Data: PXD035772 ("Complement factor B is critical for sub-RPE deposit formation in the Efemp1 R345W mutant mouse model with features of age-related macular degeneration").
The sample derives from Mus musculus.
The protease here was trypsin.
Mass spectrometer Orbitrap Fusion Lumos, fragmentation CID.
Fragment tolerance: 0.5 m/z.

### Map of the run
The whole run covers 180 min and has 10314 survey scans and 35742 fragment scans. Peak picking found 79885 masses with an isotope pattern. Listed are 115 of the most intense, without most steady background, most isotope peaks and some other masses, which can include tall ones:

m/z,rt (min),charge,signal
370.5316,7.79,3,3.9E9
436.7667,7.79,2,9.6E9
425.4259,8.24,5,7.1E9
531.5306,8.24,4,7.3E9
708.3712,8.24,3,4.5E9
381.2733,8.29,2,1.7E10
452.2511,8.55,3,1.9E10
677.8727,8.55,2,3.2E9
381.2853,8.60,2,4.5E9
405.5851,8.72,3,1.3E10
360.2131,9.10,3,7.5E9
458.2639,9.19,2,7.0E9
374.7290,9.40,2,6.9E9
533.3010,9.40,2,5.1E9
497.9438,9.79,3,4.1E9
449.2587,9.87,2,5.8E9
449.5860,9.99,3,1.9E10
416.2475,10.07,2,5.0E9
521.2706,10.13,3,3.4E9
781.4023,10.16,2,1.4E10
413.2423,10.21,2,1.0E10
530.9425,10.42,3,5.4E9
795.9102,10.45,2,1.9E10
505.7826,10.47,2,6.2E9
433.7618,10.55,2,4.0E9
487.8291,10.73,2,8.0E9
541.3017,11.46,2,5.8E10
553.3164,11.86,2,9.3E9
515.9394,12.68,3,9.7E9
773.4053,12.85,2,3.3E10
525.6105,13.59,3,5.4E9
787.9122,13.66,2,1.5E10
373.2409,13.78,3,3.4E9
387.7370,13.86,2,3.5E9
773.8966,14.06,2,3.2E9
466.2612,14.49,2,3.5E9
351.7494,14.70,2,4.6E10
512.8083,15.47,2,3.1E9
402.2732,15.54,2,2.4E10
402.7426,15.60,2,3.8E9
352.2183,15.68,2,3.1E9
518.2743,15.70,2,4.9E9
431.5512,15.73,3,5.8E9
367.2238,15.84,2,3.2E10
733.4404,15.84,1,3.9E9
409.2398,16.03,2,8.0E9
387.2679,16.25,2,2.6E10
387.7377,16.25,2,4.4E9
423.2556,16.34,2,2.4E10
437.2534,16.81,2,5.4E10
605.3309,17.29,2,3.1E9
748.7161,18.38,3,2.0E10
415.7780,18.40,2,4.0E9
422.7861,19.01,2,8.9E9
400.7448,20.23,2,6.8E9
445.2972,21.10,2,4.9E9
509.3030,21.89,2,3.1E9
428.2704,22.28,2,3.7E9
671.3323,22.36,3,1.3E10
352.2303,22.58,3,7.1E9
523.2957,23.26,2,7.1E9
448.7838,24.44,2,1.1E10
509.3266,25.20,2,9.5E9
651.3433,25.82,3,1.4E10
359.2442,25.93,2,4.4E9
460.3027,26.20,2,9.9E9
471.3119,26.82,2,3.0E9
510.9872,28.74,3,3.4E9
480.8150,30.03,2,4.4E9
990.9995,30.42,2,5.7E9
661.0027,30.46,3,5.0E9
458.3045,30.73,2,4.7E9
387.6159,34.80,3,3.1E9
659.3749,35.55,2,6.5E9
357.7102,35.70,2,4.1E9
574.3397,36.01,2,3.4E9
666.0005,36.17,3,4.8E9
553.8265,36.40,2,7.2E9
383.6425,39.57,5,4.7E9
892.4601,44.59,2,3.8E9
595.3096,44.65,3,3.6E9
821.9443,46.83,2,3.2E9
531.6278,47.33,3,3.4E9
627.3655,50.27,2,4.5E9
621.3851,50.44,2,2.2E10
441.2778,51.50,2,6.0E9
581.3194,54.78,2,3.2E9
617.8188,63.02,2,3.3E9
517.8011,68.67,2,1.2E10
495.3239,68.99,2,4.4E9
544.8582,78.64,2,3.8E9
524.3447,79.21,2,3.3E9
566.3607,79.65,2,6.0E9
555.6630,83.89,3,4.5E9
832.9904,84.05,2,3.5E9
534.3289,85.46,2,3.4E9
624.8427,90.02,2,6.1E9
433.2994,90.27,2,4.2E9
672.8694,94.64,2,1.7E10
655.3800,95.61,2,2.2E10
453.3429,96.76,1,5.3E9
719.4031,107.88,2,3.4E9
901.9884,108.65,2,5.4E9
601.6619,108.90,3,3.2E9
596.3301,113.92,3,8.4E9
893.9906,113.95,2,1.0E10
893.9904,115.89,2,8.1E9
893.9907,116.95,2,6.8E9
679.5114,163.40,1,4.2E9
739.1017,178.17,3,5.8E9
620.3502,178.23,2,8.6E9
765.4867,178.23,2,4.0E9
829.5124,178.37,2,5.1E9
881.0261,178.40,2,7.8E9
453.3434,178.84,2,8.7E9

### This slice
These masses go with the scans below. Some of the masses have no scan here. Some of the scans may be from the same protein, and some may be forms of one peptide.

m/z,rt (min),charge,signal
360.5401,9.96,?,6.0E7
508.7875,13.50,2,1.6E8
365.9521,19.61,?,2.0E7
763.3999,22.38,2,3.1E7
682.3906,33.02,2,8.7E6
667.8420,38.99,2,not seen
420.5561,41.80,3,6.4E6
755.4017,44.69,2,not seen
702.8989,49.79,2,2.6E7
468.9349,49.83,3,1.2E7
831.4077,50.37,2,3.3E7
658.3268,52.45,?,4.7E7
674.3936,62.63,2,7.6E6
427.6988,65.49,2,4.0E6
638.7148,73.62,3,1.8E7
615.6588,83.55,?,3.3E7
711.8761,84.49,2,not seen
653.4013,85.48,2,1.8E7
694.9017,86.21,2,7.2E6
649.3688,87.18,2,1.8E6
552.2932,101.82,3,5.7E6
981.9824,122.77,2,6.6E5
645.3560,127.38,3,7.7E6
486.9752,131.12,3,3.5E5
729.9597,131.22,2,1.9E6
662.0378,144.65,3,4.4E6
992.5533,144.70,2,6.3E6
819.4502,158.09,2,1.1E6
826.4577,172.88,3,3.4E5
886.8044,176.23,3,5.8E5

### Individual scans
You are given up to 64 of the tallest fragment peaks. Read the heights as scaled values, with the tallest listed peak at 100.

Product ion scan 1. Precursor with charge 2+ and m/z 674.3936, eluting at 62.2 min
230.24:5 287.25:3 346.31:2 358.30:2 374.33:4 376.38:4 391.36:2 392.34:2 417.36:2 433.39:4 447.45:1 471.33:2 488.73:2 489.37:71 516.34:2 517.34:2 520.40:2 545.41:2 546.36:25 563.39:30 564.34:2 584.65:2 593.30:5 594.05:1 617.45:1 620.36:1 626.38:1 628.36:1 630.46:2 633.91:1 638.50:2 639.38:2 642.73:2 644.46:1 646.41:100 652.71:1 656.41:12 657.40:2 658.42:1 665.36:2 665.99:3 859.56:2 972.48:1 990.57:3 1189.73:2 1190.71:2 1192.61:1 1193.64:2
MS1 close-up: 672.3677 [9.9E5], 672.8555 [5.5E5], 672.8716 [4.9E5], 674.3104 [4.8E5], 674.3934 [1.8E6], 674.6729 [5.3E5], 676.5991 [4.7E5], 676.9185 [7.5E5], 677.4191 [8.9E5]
Fragment matches: 376.38 is y1, 990.57 is y7, 489.37 is b2, 546.36 is b3, 656.41 is b4-H2O, 646.41 is a4
Suggested sequence: [+229.1629]-QMGQNLAK[+229.1629] - probable, 90%

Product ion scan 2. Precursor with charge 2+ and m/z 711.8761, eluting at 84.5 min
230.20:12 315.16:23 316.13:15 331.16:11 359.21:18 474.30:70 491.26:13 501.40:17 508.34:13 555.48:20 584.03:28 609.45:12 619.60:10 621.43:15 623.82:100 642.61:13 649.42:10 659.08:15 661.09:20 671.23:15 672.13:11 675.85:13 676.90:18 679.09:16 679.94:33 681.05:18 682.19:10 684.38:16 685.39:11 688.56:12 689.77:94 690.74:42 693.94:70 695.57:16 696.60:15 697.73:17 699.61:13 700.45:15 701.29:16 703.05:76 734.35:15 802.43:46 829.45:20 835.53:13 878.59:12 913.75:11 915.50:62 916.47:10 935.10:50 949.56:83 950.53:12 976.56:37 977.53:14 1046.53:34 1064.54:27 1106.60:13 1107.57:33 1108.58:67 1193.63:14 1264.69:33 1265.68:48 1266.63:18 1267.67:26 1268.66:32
Fragment matches: 508.34 is y4, 621.43 is y5, 734.35 is y6, 835.53 is y7, 949.56 is y8, 1064.54 is y9, 359.21 is b1, 474.30 is b2, 802.43 is b5, 915.50 is b6, 1046.53 is b7, 491.26 is y4-NH3, 331.16 is a1, 703.05 is parent-H2O++, 916.47 is b6 isotope, 950.53 is y8 isotope
Suggested sequence: [+229.1629]-EDNTLIMTTR - confident, 99%

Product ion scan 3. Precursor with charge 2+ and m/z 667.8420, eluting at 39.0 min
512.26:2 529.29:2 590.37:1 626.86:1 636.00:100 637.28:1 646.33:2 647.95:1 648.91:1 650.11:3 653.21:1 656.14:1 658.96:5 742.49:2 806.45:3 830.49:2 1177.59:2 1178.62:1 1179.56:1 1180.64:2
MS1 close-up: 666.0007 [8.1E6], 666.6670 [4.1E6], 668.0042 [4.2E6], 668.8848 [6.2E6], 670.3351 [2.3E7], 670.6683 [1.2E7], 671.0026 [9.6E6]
Fragment matches: 529.29 is y4, 806.45 is b6, 658.96 is parent-H2O++
Suggested sequence: [+229.1629]-ASLM[+15.9949]SAPPC[+57.0215]R - possible, 60%

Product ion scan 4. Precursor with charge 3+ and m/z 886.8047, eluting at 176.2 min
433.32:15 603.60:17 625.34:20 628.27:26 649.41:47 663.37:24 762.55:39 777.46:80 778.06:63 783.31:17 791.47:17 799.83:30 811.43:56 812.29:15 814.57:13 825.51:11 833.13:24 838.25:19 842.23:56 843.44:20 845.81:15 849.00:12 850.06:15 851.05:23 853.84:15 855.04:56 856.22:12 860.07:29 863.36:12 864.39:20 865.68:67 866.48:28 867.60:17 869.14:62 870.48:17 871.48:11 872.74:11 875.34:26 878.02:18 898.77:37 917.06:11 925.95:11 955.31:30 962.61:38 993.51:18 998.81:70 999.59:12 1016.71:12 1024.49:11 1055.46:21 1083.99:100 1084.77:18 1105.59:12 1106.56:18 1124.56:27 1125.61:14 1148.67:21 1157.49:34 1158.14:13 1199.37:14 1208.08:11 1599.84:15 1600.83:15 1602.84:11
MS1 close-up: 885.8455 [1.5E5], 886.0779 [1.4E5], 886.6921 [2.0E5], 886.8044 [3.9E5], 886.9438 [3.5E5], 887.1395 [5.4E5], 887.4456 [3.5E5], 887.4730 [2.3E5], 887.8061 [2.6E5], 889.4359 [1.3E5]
Fragment matches: 762.55 is y5, 962.61 is y7, 777.46 is y13++, 842.23 is y14++, 898.77 is y15++, 955.31 is y16++, 1055.46 is y18++, 1083.99 is y19++, 1157.49 is y20++, 1208.08 is y21++, 863.36 is b8, 1105.59 is b10, 1599.84 is b15, 849.00 is b16++, 833.13 is y14-H2O++, 791.47 is b15-H2O++, 663.37 is b6 or y4, 998.81 is y17++ or b19++, 1600.83 is b15 isotope
Suggested sequence: MP[+15.9949]TFGLSLLEPRPSGPEAVAESK[+229.1629] - possible, 50%; else M[+15.9949]PTFGLSLLEPRPSGPEAVAESK[+229.1629] - possible, 45%
Positional isomers that this scan does not fully resolve.

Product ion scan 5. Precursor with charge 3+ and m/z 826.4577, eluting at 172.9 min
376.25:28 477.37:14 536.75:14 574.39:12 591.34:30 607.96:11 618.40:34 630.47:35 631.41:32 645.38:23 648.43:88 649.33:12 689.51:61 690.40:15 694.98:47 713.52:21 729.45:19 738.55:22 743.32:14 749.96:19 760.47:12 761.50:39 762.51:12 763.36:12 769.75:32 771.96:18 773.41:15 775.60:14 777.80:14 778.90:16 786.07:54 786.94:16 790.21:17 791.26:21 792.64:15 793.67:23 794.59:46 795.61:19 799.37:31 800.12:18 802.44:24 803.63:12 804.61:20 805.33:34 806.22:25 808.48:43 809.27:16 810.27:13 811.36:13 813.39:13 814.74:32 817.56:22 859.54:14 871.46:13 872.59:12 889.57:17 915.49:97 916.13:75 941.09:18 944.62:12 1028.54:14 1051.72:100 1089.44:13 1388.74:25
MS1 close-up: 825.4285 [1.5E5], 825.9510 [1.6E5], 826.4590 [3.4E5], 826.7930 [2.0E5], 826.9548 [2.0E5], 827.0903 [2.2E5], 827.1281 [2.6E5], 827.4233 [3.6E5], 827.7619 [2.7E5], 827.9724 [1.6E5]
Fragment matches: 376.25 is y1, 477.37 is y2, 591.34 is y3, 648.43 is y4, 761.50 is y5, 889.57 is y6, 618.40 is b3, 689.51 is b4, 645.38 is b10++, 1388.74 is b11, 694.98 is b11++, 738.55 is b12++, 1051.72 is b18++, 574.39 is y3-NH3, 607.96 is b9-H2O++, 729.45 is b12-H2O++, 786.07 is b13-H2O++, 915.49 is b6 or b15++, 649.33 is y4 isotope, 690.40 is b4 isotope, 762.51 is y5 isotope
Suggested sequence: [+229.1629]-QFIAPETSEGVSLQLGNTK[+229.1629] - confident, 99%

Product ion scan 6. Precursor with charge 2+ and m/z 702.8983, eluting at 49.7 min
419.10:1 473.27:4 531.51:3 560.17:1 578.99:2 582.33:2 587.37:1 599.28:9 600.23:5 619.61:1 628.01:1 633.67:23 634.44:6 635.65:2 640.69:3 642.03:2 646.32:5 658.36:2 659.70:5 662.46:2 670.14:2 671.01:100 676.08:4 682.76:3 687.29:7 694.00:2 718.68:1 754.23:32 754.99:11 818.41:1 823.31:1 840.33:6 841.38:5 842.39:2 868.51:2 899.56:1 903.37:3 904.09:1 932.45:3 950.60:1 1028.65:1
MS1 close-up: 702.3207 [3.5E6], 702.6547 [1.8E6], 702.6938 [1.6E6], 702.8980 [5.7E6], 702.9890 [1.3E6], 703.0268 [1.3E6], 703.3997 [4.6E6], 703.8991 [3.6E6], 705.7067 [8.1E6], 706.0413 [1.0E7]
Fragment matches: 473.27 is y2, 658.36 is y4, 932.45 is b6, 694.00 is parent-H2O++
Suggested sequence: [+229.1629]-M[+15.9949]EQLANPK[+229.1629] - confident, 99%

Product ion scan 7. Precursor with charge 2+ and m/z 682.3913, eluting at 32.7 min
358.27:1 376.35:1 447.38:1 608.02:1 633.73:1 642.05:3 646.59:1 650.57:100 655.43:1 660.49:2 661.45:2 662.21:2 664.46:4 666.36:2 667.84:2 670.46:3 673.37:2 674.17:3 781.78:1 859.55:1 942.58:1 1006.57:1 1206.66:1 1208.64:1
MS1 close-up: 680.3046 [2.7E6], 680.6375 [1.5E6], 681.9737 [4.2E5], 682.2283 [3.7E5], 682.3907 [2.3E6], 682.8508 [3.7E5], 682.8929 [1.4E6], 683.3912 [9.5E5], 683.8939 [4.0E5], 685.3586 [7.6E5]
Fragment matches: 376.35 is y1, 447.38 is y2, 674.17 is parent-NH3++
Suggested sequence: [+229.1629]-QM[+15.9949]GQNLAK[+229.1629] - probable, 90%

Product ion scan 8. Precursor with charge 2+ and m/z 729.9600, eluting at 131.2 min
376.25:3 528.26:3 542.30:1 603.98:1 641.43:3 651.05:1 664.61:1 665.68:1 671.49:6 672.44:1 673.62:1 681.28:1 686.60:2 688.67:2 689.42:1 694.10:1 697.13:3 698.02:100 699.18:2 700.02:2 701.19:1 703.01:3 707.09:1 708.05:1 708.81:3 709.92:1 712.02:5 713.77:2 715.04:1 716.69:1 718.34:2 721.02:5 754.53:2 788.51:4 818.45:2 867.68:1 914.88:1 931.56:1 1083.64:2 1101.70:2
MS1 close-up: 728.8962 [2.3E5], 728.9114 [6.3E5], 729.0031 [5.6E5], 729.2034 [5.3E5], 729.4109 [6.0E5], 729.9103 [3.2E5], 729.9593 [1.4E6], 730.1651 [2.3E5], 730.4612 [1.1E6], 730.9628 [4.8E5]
Fragment matches: 376.25 is y1, 671.49 is y4, 528.26 is b3, 641.43 is b4, 788.51 is b5, 1083.64 is b8, 721.02 is parent-H2O++, 672.44 is y4 isotope
Suggested sequence: [+229.1629]-QGLLM[+15.9949]PVVK[+229.1629] - probable, 90%

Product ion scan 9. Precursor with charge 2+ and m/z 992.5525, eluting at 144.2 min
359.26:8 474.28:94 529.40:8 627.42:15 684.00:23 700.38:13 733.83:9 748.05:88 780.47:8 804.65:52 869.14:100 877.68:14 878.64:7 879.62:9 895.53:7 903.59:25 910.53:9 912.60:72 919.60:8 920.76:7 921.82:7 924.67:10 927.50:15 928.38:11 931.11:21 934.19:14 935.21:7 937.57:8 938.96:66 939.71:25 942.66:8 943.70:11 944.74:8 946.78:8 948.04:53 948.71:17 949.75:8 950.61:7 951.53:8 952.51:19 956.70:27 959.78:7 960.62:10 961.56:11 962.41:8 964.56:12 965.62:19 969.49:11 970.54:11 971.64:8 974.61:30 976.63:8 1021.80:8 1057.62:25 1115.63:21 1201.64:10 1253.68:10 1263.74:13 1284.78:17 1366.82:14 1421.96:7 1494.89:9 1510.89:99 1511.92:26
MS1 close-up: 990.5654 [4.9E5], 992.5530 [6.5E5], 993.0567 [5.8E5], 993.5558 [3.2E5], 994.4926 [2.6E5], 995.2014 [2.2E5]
Fragment matches: 927.50 is y9, 1284.78 is y10, 1510.89 is y12, 359.26 is b1, 474.28 is b2, 700.38 is b4, 1057.62 is b5, 1253.68 is b7, 627.42 is b7++, 1366.82 is b8, 684.00 is b8++, 1494.89 is b9, 748.05 is b9++, 869.14 is b11++, 912.60 is b12++, 948.04 is b13++, 910.53 is y9-NH3, 804.65 is b10++ or y13-H2O++, 928.38 is y9 isotope, 1511.92 is y12 isotope
Suggested sequence: [+229.1629]-EDPEK[+229.1629]PVLQIESAA - confident, 99%

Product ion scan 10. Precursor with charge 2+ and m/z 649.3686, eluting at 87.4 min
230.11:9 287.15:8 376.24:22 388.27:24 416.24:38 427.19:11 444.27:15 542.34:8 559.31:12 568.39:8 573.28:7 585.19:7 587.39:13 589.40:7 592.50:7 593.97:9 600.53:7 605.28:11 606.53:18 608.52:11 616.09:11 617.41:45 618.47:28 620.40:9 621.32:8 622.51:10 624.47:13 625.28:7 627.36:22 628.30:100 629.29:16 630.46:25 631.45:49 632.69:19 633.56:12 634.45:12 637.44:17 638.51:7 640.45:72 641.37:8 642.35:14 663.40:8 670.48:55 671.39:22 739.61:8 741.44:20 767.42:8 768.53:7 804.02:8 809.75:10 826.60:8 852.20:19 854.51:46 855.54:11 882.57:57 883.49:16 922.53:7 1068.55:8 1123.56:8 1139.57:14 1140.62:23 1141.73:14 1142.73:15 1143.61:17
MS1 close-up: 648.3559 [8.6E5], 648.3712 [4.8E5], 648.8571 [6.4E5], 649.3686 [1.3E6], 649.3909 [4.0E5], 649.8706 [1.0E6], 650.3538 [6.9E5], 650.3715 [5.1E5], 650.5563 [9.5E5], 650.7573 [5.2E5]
Fragment matches: 444.27 is y4, 670.48 is y6, 882.57 is y8, 287.15 is b1, 416.24 is b2, 628.30 is b4, 741.44 is b5, 854.51 is b6, 1123.56 is b9, 767.42 is y7-H2O, 388.27 is a2, 826.60 is a6, 640.45 is parent-H2O++, 629.29 is b4 isotope, 671.39 is y6 isotope, 855.54 is b6 isotope, 883.49 is y8 isotope
Suggested sequence: [+229.1629]-GEPDIIPATR - confident, 98%

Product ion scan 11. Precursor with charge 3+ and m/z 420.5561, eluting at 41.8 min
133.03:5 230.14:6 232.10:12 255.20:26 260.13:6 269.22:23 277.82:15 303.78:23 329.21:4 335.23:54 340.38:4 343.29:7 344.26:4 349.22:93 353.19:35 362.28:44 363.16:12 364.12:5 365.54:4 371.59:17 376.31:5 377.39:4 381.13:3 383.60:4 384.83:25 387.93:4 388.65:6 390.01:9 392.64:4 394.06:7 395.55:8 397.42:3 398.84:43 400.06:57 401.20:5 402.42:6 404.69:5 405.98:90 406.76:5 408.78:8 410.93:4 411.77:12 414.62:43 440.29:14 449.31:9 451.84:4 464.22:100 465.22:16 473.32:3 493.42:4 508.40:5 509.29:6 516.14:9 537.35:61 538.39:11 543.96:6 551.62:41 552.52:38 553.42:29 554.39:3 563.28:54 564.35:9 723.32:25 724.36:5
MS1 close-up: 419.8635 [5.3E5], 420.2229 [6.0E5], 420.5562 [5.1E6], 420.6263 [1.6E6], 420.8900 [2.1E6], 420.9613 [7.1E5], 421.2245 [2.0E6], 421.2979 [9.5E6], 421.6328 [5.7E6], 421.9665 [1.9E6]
Fragment matches: 232.10 is y2, 363.16 is y3, 464.22 is y4, 563.28 is y5, 723.32 is y6, 362.28 is y6++, 343.29 is b1, 537.35 is b3, 269.22 is b3++, 349.22 is b4++, 398.84 is b5++, 449.31 is b6++, 440.29 is b6-H2O++, 509.29 is a3, 414.62 is parent-H2O+++, 465.22 is y4 isotope, 538.39 is b3 isotope, 564.35 is y5 isotope, 724.36 is y6 isotope
Suggested sequence: [+229.1629]-LGHC[+57.0215]VTMGR - confident, 99%

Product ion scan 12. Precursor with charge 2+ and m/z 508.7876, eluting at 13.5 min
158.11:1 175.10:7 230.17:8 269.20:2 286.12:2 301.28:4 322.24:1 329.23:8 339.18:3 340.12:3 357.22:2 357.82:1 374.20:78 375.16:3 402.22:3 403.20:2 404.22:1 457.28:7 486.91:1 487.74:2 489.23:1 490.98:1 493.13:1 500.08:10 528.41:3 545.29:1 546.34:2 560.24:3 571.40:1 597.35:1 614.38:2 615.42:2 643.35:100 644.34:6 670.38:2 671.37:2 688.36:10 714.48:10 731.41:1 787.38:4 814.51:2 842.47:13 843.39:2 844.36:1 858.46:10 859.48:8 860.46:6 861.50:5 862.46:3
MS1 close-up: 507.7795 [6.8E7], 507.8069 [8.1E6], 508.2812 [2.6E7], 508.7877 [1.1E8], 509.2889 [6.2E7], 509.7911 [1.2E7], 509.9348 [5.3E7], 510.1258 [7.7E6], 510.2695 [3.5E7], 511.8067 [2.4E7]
Fragment matches: 175.10 is y1, 374.20 is y3, 560.24 is y5, 688.36 is y6, 329.23 is b1, 457.28 is b2, 528.41 is b3, 643.35 is b4, 714.48 is b5, 842.47 is b6, 357.22 is y3-NH3, 301.28 is a1, 615.42 is a4, 500.08 is parent-H2O++, 375.16 is y3 isotope, 644.34 is b4 isotope, 843.39 is b6 isotope
Suggested sequence: [+229.1629]-VQADAQR - confident, 99%

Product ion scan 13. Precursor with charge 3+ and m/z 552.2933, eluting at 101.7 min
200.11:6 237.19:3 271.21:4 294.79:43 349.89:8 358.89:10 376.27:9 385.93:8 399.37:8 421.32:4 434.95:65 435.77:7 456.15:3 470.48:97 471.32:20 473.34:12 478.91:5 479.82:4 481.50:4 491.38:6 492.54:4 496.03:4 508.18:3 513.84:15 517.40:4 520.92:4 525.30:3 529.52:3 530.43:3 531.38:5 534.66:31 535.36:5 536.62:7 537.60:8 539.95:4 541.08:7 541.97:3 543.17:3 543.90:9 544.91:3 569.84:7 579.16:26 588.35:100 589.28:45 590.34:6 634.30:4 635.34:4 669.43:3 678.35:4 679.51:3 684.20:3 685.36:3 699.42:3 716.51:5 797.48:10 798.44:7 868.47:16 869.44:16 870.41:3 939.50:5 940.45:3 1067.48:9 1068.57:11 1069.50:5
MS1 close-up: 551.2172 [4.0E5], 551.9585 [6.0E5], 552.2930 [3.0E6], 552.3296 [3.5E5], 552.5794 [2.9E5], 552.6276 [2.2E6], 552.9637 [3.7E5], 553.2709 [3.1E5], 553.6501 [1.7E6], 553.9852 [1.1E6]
Fragment matches: 376.27 is y1, 491.38 is y2, 588.35 is y3, 294.79 is y3++, 716.51 is y4, 358.89 is y4++, 634.30 is b3, 797.48 is b4, 868.47 is b5, 434.95 is b5++, 939.50 is b6, 470.48 is b6++, 1067.48 is b7, 534.66 is b7++, 473.34 is y2-H2O, 699.42 is y4-NH3, 525.30 is b7-H2O++, 589.28 is y3 isotope, 940.45 is b6 isotope
Suggested sequence: [+229.1629]-C[+57.0215]PFYAAQPDK[+229.1629] - confident, 99%

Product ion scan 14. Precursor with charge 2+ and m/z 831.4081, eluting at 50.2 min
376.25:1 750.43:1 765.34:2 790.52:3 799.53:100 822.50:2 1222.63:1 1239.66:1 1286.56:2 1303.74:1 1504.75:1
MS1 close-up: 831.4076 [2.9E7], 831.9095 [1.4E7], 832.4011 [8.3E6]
Fragment matches: 376.25 is y1, 750.43 is y5, 765.34 is b4
Suggested sequence: [+229.1629]-ESW[+3.9949]EM[+15.9949]SSAEK[+229.1629] - possible, 40%

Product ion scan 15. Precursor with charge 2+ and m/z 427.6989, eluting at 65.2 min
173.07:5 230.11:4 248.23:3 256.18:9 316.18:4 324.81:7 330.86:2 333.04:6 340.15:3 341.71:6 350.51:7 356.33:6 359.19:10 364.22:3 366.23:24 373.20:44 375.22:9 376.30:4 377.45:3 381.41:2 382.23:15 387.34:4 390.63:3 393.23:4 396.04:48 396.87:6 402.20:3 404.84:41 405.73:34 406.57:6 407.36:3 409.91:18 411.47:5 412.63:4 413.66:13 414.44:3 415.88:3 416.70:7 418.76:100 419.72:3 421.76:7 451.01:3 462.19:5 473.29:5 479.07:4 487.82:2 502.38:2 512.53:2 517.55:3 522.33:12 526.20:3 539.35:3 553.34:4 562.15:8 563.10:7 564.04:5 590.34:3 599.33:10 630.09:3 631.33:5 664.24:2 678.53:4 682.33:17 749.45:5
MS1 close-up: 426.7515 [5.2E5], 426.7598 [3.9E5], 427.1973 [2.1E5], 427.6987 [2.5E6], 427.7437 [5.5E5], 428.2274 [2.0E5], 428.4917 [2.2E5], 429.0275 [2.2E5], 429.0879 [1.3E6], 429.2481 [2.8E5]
Fragment matches: none
Suggested sequence: no reliable match

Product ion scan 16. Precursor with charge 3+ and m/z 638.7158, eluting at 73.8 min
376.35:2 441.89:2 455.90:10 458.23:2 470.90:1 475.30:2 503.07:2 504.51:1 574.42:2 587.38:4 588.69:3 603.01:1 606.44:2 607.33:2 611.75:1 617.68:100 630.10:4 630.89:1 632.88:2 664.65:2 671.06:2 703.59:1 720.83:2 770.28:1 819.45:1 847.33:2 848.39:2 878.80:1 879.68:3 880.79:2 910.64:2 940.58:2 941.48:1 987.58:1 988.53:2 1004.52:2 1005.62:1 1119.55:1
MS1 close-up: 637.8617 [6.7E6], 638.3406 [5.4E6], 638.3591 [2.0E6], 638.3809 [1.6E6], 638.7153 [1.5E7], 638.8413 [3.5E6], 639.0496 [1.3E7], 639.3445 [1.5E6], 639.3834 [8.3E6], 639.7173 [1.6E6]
Fragment matches: 475.30 is y2, 574.42 is y3, 1004.52 is y7, 664.65 is y10++, 587.38 is b1, 455.90 is b4++, 1005.62 is y7 isotope
Suggested sequence: [+229.1629]-K[+229.1629]PPEPGM[+15.9949]EVVK[+229.1629] - confident, 99%

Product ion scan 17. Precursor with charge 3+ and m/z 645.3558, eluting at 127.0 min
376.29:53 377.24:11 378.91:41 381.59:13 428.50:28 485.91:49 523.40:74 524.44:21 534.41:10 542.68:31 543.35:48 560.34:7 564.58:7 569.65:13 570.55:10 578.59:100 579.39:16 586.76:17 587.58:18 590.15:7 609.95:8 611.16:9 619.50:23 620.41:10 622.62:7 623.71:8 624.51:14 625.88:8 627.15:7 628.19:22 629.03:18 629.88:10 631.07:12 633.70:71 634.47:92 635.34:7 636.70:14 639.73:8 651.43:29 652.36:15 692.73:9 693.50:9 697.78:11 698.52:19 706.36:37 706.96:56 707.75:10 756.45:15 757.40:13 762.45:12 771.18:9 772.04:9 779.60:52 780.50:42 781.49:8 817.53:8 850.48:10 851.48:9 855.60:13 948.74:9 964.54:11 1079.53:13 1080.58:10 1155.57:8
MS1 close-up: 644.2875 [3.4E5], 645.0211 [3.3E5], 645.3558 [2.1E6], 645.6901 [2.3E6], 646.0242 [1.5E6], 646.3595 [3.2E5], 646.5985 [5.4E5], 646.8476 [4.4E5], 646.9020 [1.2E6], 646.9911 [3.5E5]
Fragment matches: 376.29 is y1, 523.40 is y2, 651.43 is y3, 779.60 is y4, 850.48 is y5, 964.54 is y6, 1079.53 is y7, 590.15 is y8++, 619.50 is b3, 756.45 is b4, 378.91 is b4++, 855.60 is b5, 428.50 is b5++, 485.91 is b6++, 542.68 is b7++, 1155.57 is b8, 578.59 is b8++, 706.36 is b10++, 762.45 is y4-NH3, 639.73 is parent-H2O+++, 377.24 is y1 isotope, 524.44 is y2 isotope, 620.41 is b3 isotope, 652.36 is y3 isotope, 1080.58 is y7 isotope
Suggested sequence: [+229.1629]-LFEHVDNAQQFK[+229.1629] - confident, 99%

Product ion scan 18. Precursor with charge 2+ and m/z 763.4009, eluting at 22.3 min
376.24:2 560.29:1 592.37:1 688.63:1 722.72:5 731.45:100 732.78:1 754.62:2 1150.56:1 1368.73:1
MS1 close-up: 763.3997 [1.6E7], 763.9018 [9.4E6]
Fragment matches: 376.24 is y1, 592.37 is y3, 560.29 is b3, 1150.56 is b8, 754.62 is parent-H2O++
Suggested sequence: [+229.1629]-SNEQM[+15.9949]VSEK[+229.1629] - probable, 90%

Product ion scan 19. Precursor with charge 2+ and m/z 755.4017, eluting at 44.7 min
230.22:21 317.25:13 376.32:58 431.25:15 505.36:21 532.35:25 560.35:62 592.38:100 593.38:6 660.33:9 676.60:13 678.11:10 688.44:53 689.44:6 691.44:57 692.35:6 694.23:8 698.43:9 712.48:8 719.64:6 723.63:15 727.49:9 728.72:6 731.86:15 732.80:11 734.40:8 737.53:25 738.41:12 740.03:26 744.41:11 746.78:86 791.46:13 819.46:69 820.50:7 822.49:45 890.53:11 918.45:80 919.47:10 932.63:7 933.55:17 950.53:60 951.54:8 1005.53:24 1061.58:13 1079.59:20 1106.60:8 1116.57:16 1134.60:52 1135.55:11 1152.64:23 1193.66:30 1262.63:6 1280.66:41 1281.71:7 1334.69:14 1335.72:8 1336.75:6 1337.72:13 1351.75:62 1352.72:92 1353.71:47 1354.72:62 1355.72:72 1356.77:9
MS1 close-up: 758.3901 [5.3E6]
Against scan 18, this peptide measures about 16.00 Da lighter. Recurring here: scan 18's b3, y1 and y3. Moved by the same mass: scan 18's b8 to 1134.60.
Fragment matches: 376.32 is y1, 505.36 is y2, 592.38 is y3, 691.44 is y4, 822.49 is y5, 950.53 is y6, 1079.59 is y7, 1193.66 is y8, 317.25 is b1, 431.25 is b2, 560.35 is b3, 688.44 is b4, 819.46 is b5, 918.45 is b6, 1005.53 is b7, 1134.60 is b8, 932.63 is y6-H2O, 933.55 is y6-NH3, 1061.58 is y7-H2O, 1116.57 is b8-H2O, 532.35 is a3, 791.46 is a5, 890.53 is a6, 1106.60 is a8, 746.78 is parent-H2O++, 593.38 is y3 isotope, 689.44 is b4 isotope, 692.35 is y4 isotope, 820.50 is b5 isotope, 919.47 is b6 isotope, 951.54 is y6 isotope, 1135.55 is b8 isotope
Suggested sequence: [+229.1629]-SNEQMVSEK[+229.1629] - confident, 99%

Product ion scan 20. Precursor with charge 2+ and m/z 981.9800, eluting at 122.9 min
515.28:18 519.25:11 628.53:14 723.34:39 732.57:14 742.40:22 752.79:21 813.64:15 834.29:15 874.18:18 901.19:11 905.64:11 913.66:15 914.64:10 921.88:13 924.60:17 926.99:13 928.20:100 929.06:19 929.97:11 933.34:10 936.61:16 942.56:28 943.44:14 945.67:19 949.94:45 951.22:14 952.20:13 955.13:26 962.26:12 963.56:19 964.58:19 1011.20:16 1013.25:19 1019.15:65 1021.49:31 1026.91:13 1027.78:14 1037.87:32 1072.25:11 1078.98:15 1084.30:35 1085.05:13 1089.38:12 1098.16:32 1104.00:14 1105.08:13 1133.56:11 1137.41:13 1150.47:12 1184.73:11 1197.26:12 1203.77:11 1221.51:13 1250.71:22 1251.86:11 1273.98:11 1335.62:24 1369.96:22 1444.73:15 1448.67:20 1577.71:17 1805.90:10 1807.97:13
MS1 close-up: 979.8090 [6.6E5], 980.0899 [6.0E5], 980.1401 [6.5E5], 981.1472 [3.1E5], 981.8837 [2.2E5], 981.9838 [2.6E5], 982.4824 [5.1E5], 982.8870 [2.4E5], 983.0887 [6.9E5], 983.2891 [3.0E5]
Fragment matches: 519.25 is y4, 1021.49 is y9, 1150.47 is y10, 1221.51 is y11, 1335.62 is y12, 1448.67 is y13, 1577.71 is y14, 515.28 is b3, 628.53 is b4, 742.40 is b5, 942.56 is b7, 1184.73 is b10, 1444.73 is b12, 924.60 is b7-H2O, 943.44 is b7 isotope
Suggested sequence: [+229.1629]-GVEINAEAGNMEAIC[+57.0215]R - confident, 99%

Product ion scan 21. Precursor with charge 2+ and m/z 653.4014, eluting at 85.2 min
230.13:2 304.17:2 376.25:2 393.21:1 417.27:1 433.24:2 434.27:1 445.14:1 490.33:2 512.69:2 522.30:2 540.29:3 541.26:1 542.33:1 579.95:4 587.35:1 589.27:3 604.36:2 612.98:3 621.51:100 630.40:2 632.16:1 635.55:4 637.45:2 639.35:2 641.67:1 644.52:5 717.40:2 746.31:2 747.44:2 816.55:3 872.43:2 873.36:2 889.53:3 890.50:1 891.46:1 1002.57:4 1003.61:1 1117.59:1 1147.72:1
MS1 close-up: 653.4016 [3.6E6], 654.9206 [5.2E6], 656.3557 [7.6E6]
Fragment matches: 376.25 is y1, 604.36 is y3, 589.27 is b3, 644.52 is parent-H2O++
Suggested sequence: [+229.1629]-M[+15.9949]IVLNNK[+229.1629] - likely, 80%; else [+229.1629]-LM[+15.9949]NIVNK[+229.1629] - unlikely, 10%
The evidence is split between these peptides.

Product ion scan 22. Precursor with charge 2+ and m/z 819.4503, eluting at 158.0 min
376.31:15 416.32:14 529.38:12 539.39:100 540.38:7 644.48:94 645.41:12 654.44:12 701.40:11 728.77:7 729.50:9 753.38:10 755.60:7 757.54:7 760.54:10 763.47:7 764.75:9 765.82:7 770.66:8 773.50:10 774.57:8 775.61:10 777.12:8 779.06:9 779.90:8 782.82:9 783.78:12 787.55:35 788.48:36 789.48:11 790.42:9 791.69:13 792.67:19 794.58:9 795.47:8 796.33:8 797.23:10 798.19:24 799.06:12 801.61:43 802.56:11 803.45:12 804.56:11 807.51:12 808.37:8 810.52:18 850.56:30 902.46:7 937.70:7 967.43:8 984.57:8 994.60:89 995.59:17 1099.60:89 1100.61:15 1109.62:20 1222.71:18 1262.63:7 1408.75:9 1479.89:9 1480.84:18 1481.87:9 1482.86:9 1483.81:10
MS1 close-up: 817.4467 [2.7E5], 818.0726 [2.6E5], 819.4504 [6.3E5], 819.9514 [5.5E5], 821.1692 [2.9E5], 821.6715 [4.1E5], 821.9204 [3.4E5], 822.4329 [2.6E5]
Fragment matches: 376.31 is y1, 539.39 is y2, 654.44 is y3, 753.38 is y4, 850.56 is y5, 937.70 is y6, 994.60 is y7, 1109.62 is y8, 1222.71 is y9, 416.32 is b1, 529.38 is b2, 644.48 is b3, 701.40 is b4, 788.48 is b5, 984.57 is b7, 1099.60 is b8, 1262.63 is b9, 810.52 is parent-H2O++, 540.38 is y2 isotope, 645.41 is b3 isotope, 789.48 is b5 isotope, 995.59 is y7 isotope, 1100.61 is b8 isotope
Suggested sequence: [+229.1629]-WLDGSPVDYK[+229.1629] - confident, 99%

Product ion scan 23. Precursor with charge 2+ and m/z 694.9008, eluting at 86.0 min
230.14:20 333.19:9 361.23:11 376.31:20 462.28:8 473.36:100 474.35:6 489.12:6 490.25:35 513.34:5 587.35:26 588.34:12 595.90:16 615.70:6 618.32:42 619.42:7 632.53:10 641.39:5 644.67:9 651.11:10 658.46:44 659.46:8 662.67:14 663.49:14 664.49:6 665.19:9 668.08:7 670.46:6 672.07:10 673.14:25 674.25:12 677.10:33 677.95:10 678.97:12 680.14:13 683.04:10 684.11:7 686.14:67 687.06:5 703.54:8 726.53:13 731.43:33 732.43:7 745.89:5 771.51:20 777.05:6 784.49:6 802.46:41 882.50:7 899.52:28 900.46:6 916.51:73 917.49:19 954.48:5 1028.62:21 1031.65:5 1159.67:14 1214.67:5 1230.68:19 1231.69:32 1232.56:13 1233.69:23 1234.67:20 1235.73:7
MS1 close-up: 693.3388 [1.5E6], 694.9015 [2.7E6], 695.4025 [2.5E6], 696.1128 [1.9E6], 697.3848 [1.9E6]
Compared with scan 6, this peptide measures about 15.99 Da lighter. The peaks in common include that scan's y2 and y4. Moved by the same mass: that scan's b6 to 916.51.
Fragment matches: 376.31 is y1, 473.36 is y2, 587.35 is y3, 658.46 is y4, 771.51 is y5, 1028.62 is y7, 361.23 is b1, 490.25 is b2, 618.32 is b3, 731.43 is b4, 802.46 is b5, 916.51 is b6, 641.39 is y4-NH3, 882.50 is y6-NH3, 784.49 is b5-H2O, 333.19 is a1, 462.28 is a2, 899.52 is y6 or b6-NH3, 686.14 is parent-H2O++, 474.35 is y2 isotope, 588.34 is y3 isotope, 619.42 is b3 isotope, 659.46 is y4 isotope, 732.43 is b4 isotope, 917.49 is b6 isotope
Suggested sequence: [+229.1629]-MEQLANPK[+229.1629] - confident, 99%

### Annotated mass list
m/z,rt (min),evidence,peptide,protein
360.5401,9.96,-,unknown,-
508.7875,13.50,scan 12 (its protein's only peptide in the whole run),[+229.1629]-VQADAQR,Lamb3 (rests on one peptide)
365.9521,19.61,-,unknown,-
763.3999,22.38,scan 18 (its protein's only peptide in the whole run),[+229.1629]-SNEQM[+15.9949]VSEK[+229.1629],Cast (rests on one peptide)
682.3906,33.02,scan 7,[+229.1629]-QM[+15.9949]GQNLAK[+229.1629],Itgb4
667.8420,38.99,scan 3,[+229.1629]-ASLM[+15.9949]SAPPC[+57.0215]R (uncertain),"Myof, if the peptide is right"
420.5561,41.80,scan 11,[+229.1629]-LGHC[+57.0215]VTMGR,Acot7
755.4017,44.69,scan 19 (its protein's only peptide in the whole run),[+229.1629]-SNEQMVSEK[+229.1629],Cast (rests on one peptide)
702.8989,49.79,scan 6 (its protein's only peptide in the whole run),[+229.1629]-M[+15.9949]EQLANPK[+229.1629],Slc6a20a (rests on one peptide)
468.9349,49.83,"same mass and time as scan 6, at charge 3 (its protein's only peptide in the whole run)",[+229.1629]-M[+15.9949]EQLANPK[+229.1629],Slc6a20a (rests on one peptide)
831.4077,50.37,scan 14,[+229.1629]-ESW[+3.9949]EM[+15.9949]SSAEK[+229.1629] (only a guess),"Fkbp4, if the peptide is right"
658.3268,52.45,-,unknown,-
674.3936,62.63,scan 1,[+229.1629]-QMGQNLAK[+229.1629],Itgb4
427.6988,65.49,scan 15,unknown,-
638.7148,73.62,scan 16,[+229.1629]-K[+229.1629]PPEPGM[+15.9949]EVVK[+229.1629],Pfas
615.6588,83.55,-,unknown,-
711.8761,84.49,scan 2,[+229.1629]-EDNTLIMTTR,Bbs1
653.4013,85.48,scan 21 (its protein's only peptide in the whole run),[+229.1629]-M[+15.9949]IVLNNK[+229.1629] (uncertain),"Stac3, if the peptide is right (rests on one peptide)"
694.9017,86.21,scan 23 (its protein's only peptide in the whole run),[+229.1629]-MEQLANPK[+229.1629],Slc6a20a (rests on one peptide)
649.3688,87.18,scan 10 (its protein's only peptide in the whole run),[+229.1629]-GEPDIIPATR,Katnb1 (rests on one peptide)
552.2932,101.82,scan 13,[+229.1629]-C[+57.0215]PFYAAQPDK[+229.1629],Hmox2
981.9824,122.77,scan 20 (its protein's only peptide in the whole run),[+229.1629]-GVEINAEAGNMEAIC[+57.0215]R,Sgcd (rests on one peptide)
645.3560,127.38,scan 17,[+229.1629]-LFEHVDNAQQFK[+229.1629],Hmox2
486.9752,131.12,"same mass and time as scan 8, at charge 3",[+229.1629]-QGLLM[+15.9949]PVVK[+229.1629],Pold1
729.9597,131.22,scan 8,[+229.1629]-QGLLM[+15.9949]PVVK[+229.1629],Pold1
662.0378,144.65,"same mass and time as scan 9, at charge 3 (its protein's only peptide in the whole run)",[+229.1629]-EDPEK[+229.1629]PVLQIESAA,Cavin3 (rests on one peptide)
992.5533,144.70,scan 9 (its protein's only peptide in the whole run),[+229.1629]-EDPEK[+229.1629]PVLQIESAA,Cavin3 (rests on one peptide)
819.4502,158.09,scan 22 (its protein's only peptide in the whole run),[+229.1629]-WLDGSPVDYK[+229.1629],Colec12 (rests on one peptide)
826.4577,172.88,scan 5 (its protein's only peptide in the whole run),[+229.1629]-QFIAPETSEGVSLQLGNTK[+229.1629],Glce (rests on one peptide)
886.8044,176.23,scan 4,MP[+15.9949]TFGLSLLEPRPSGPEAVAESK[+229.1629] (site uncertain),Prx

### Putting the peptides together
- Scans 13 and 17: 2 peptides of Heme oxygenase 2 (Hmox2, O70252). These scans cover residues 187-198 and 264-273 of its 315 residues.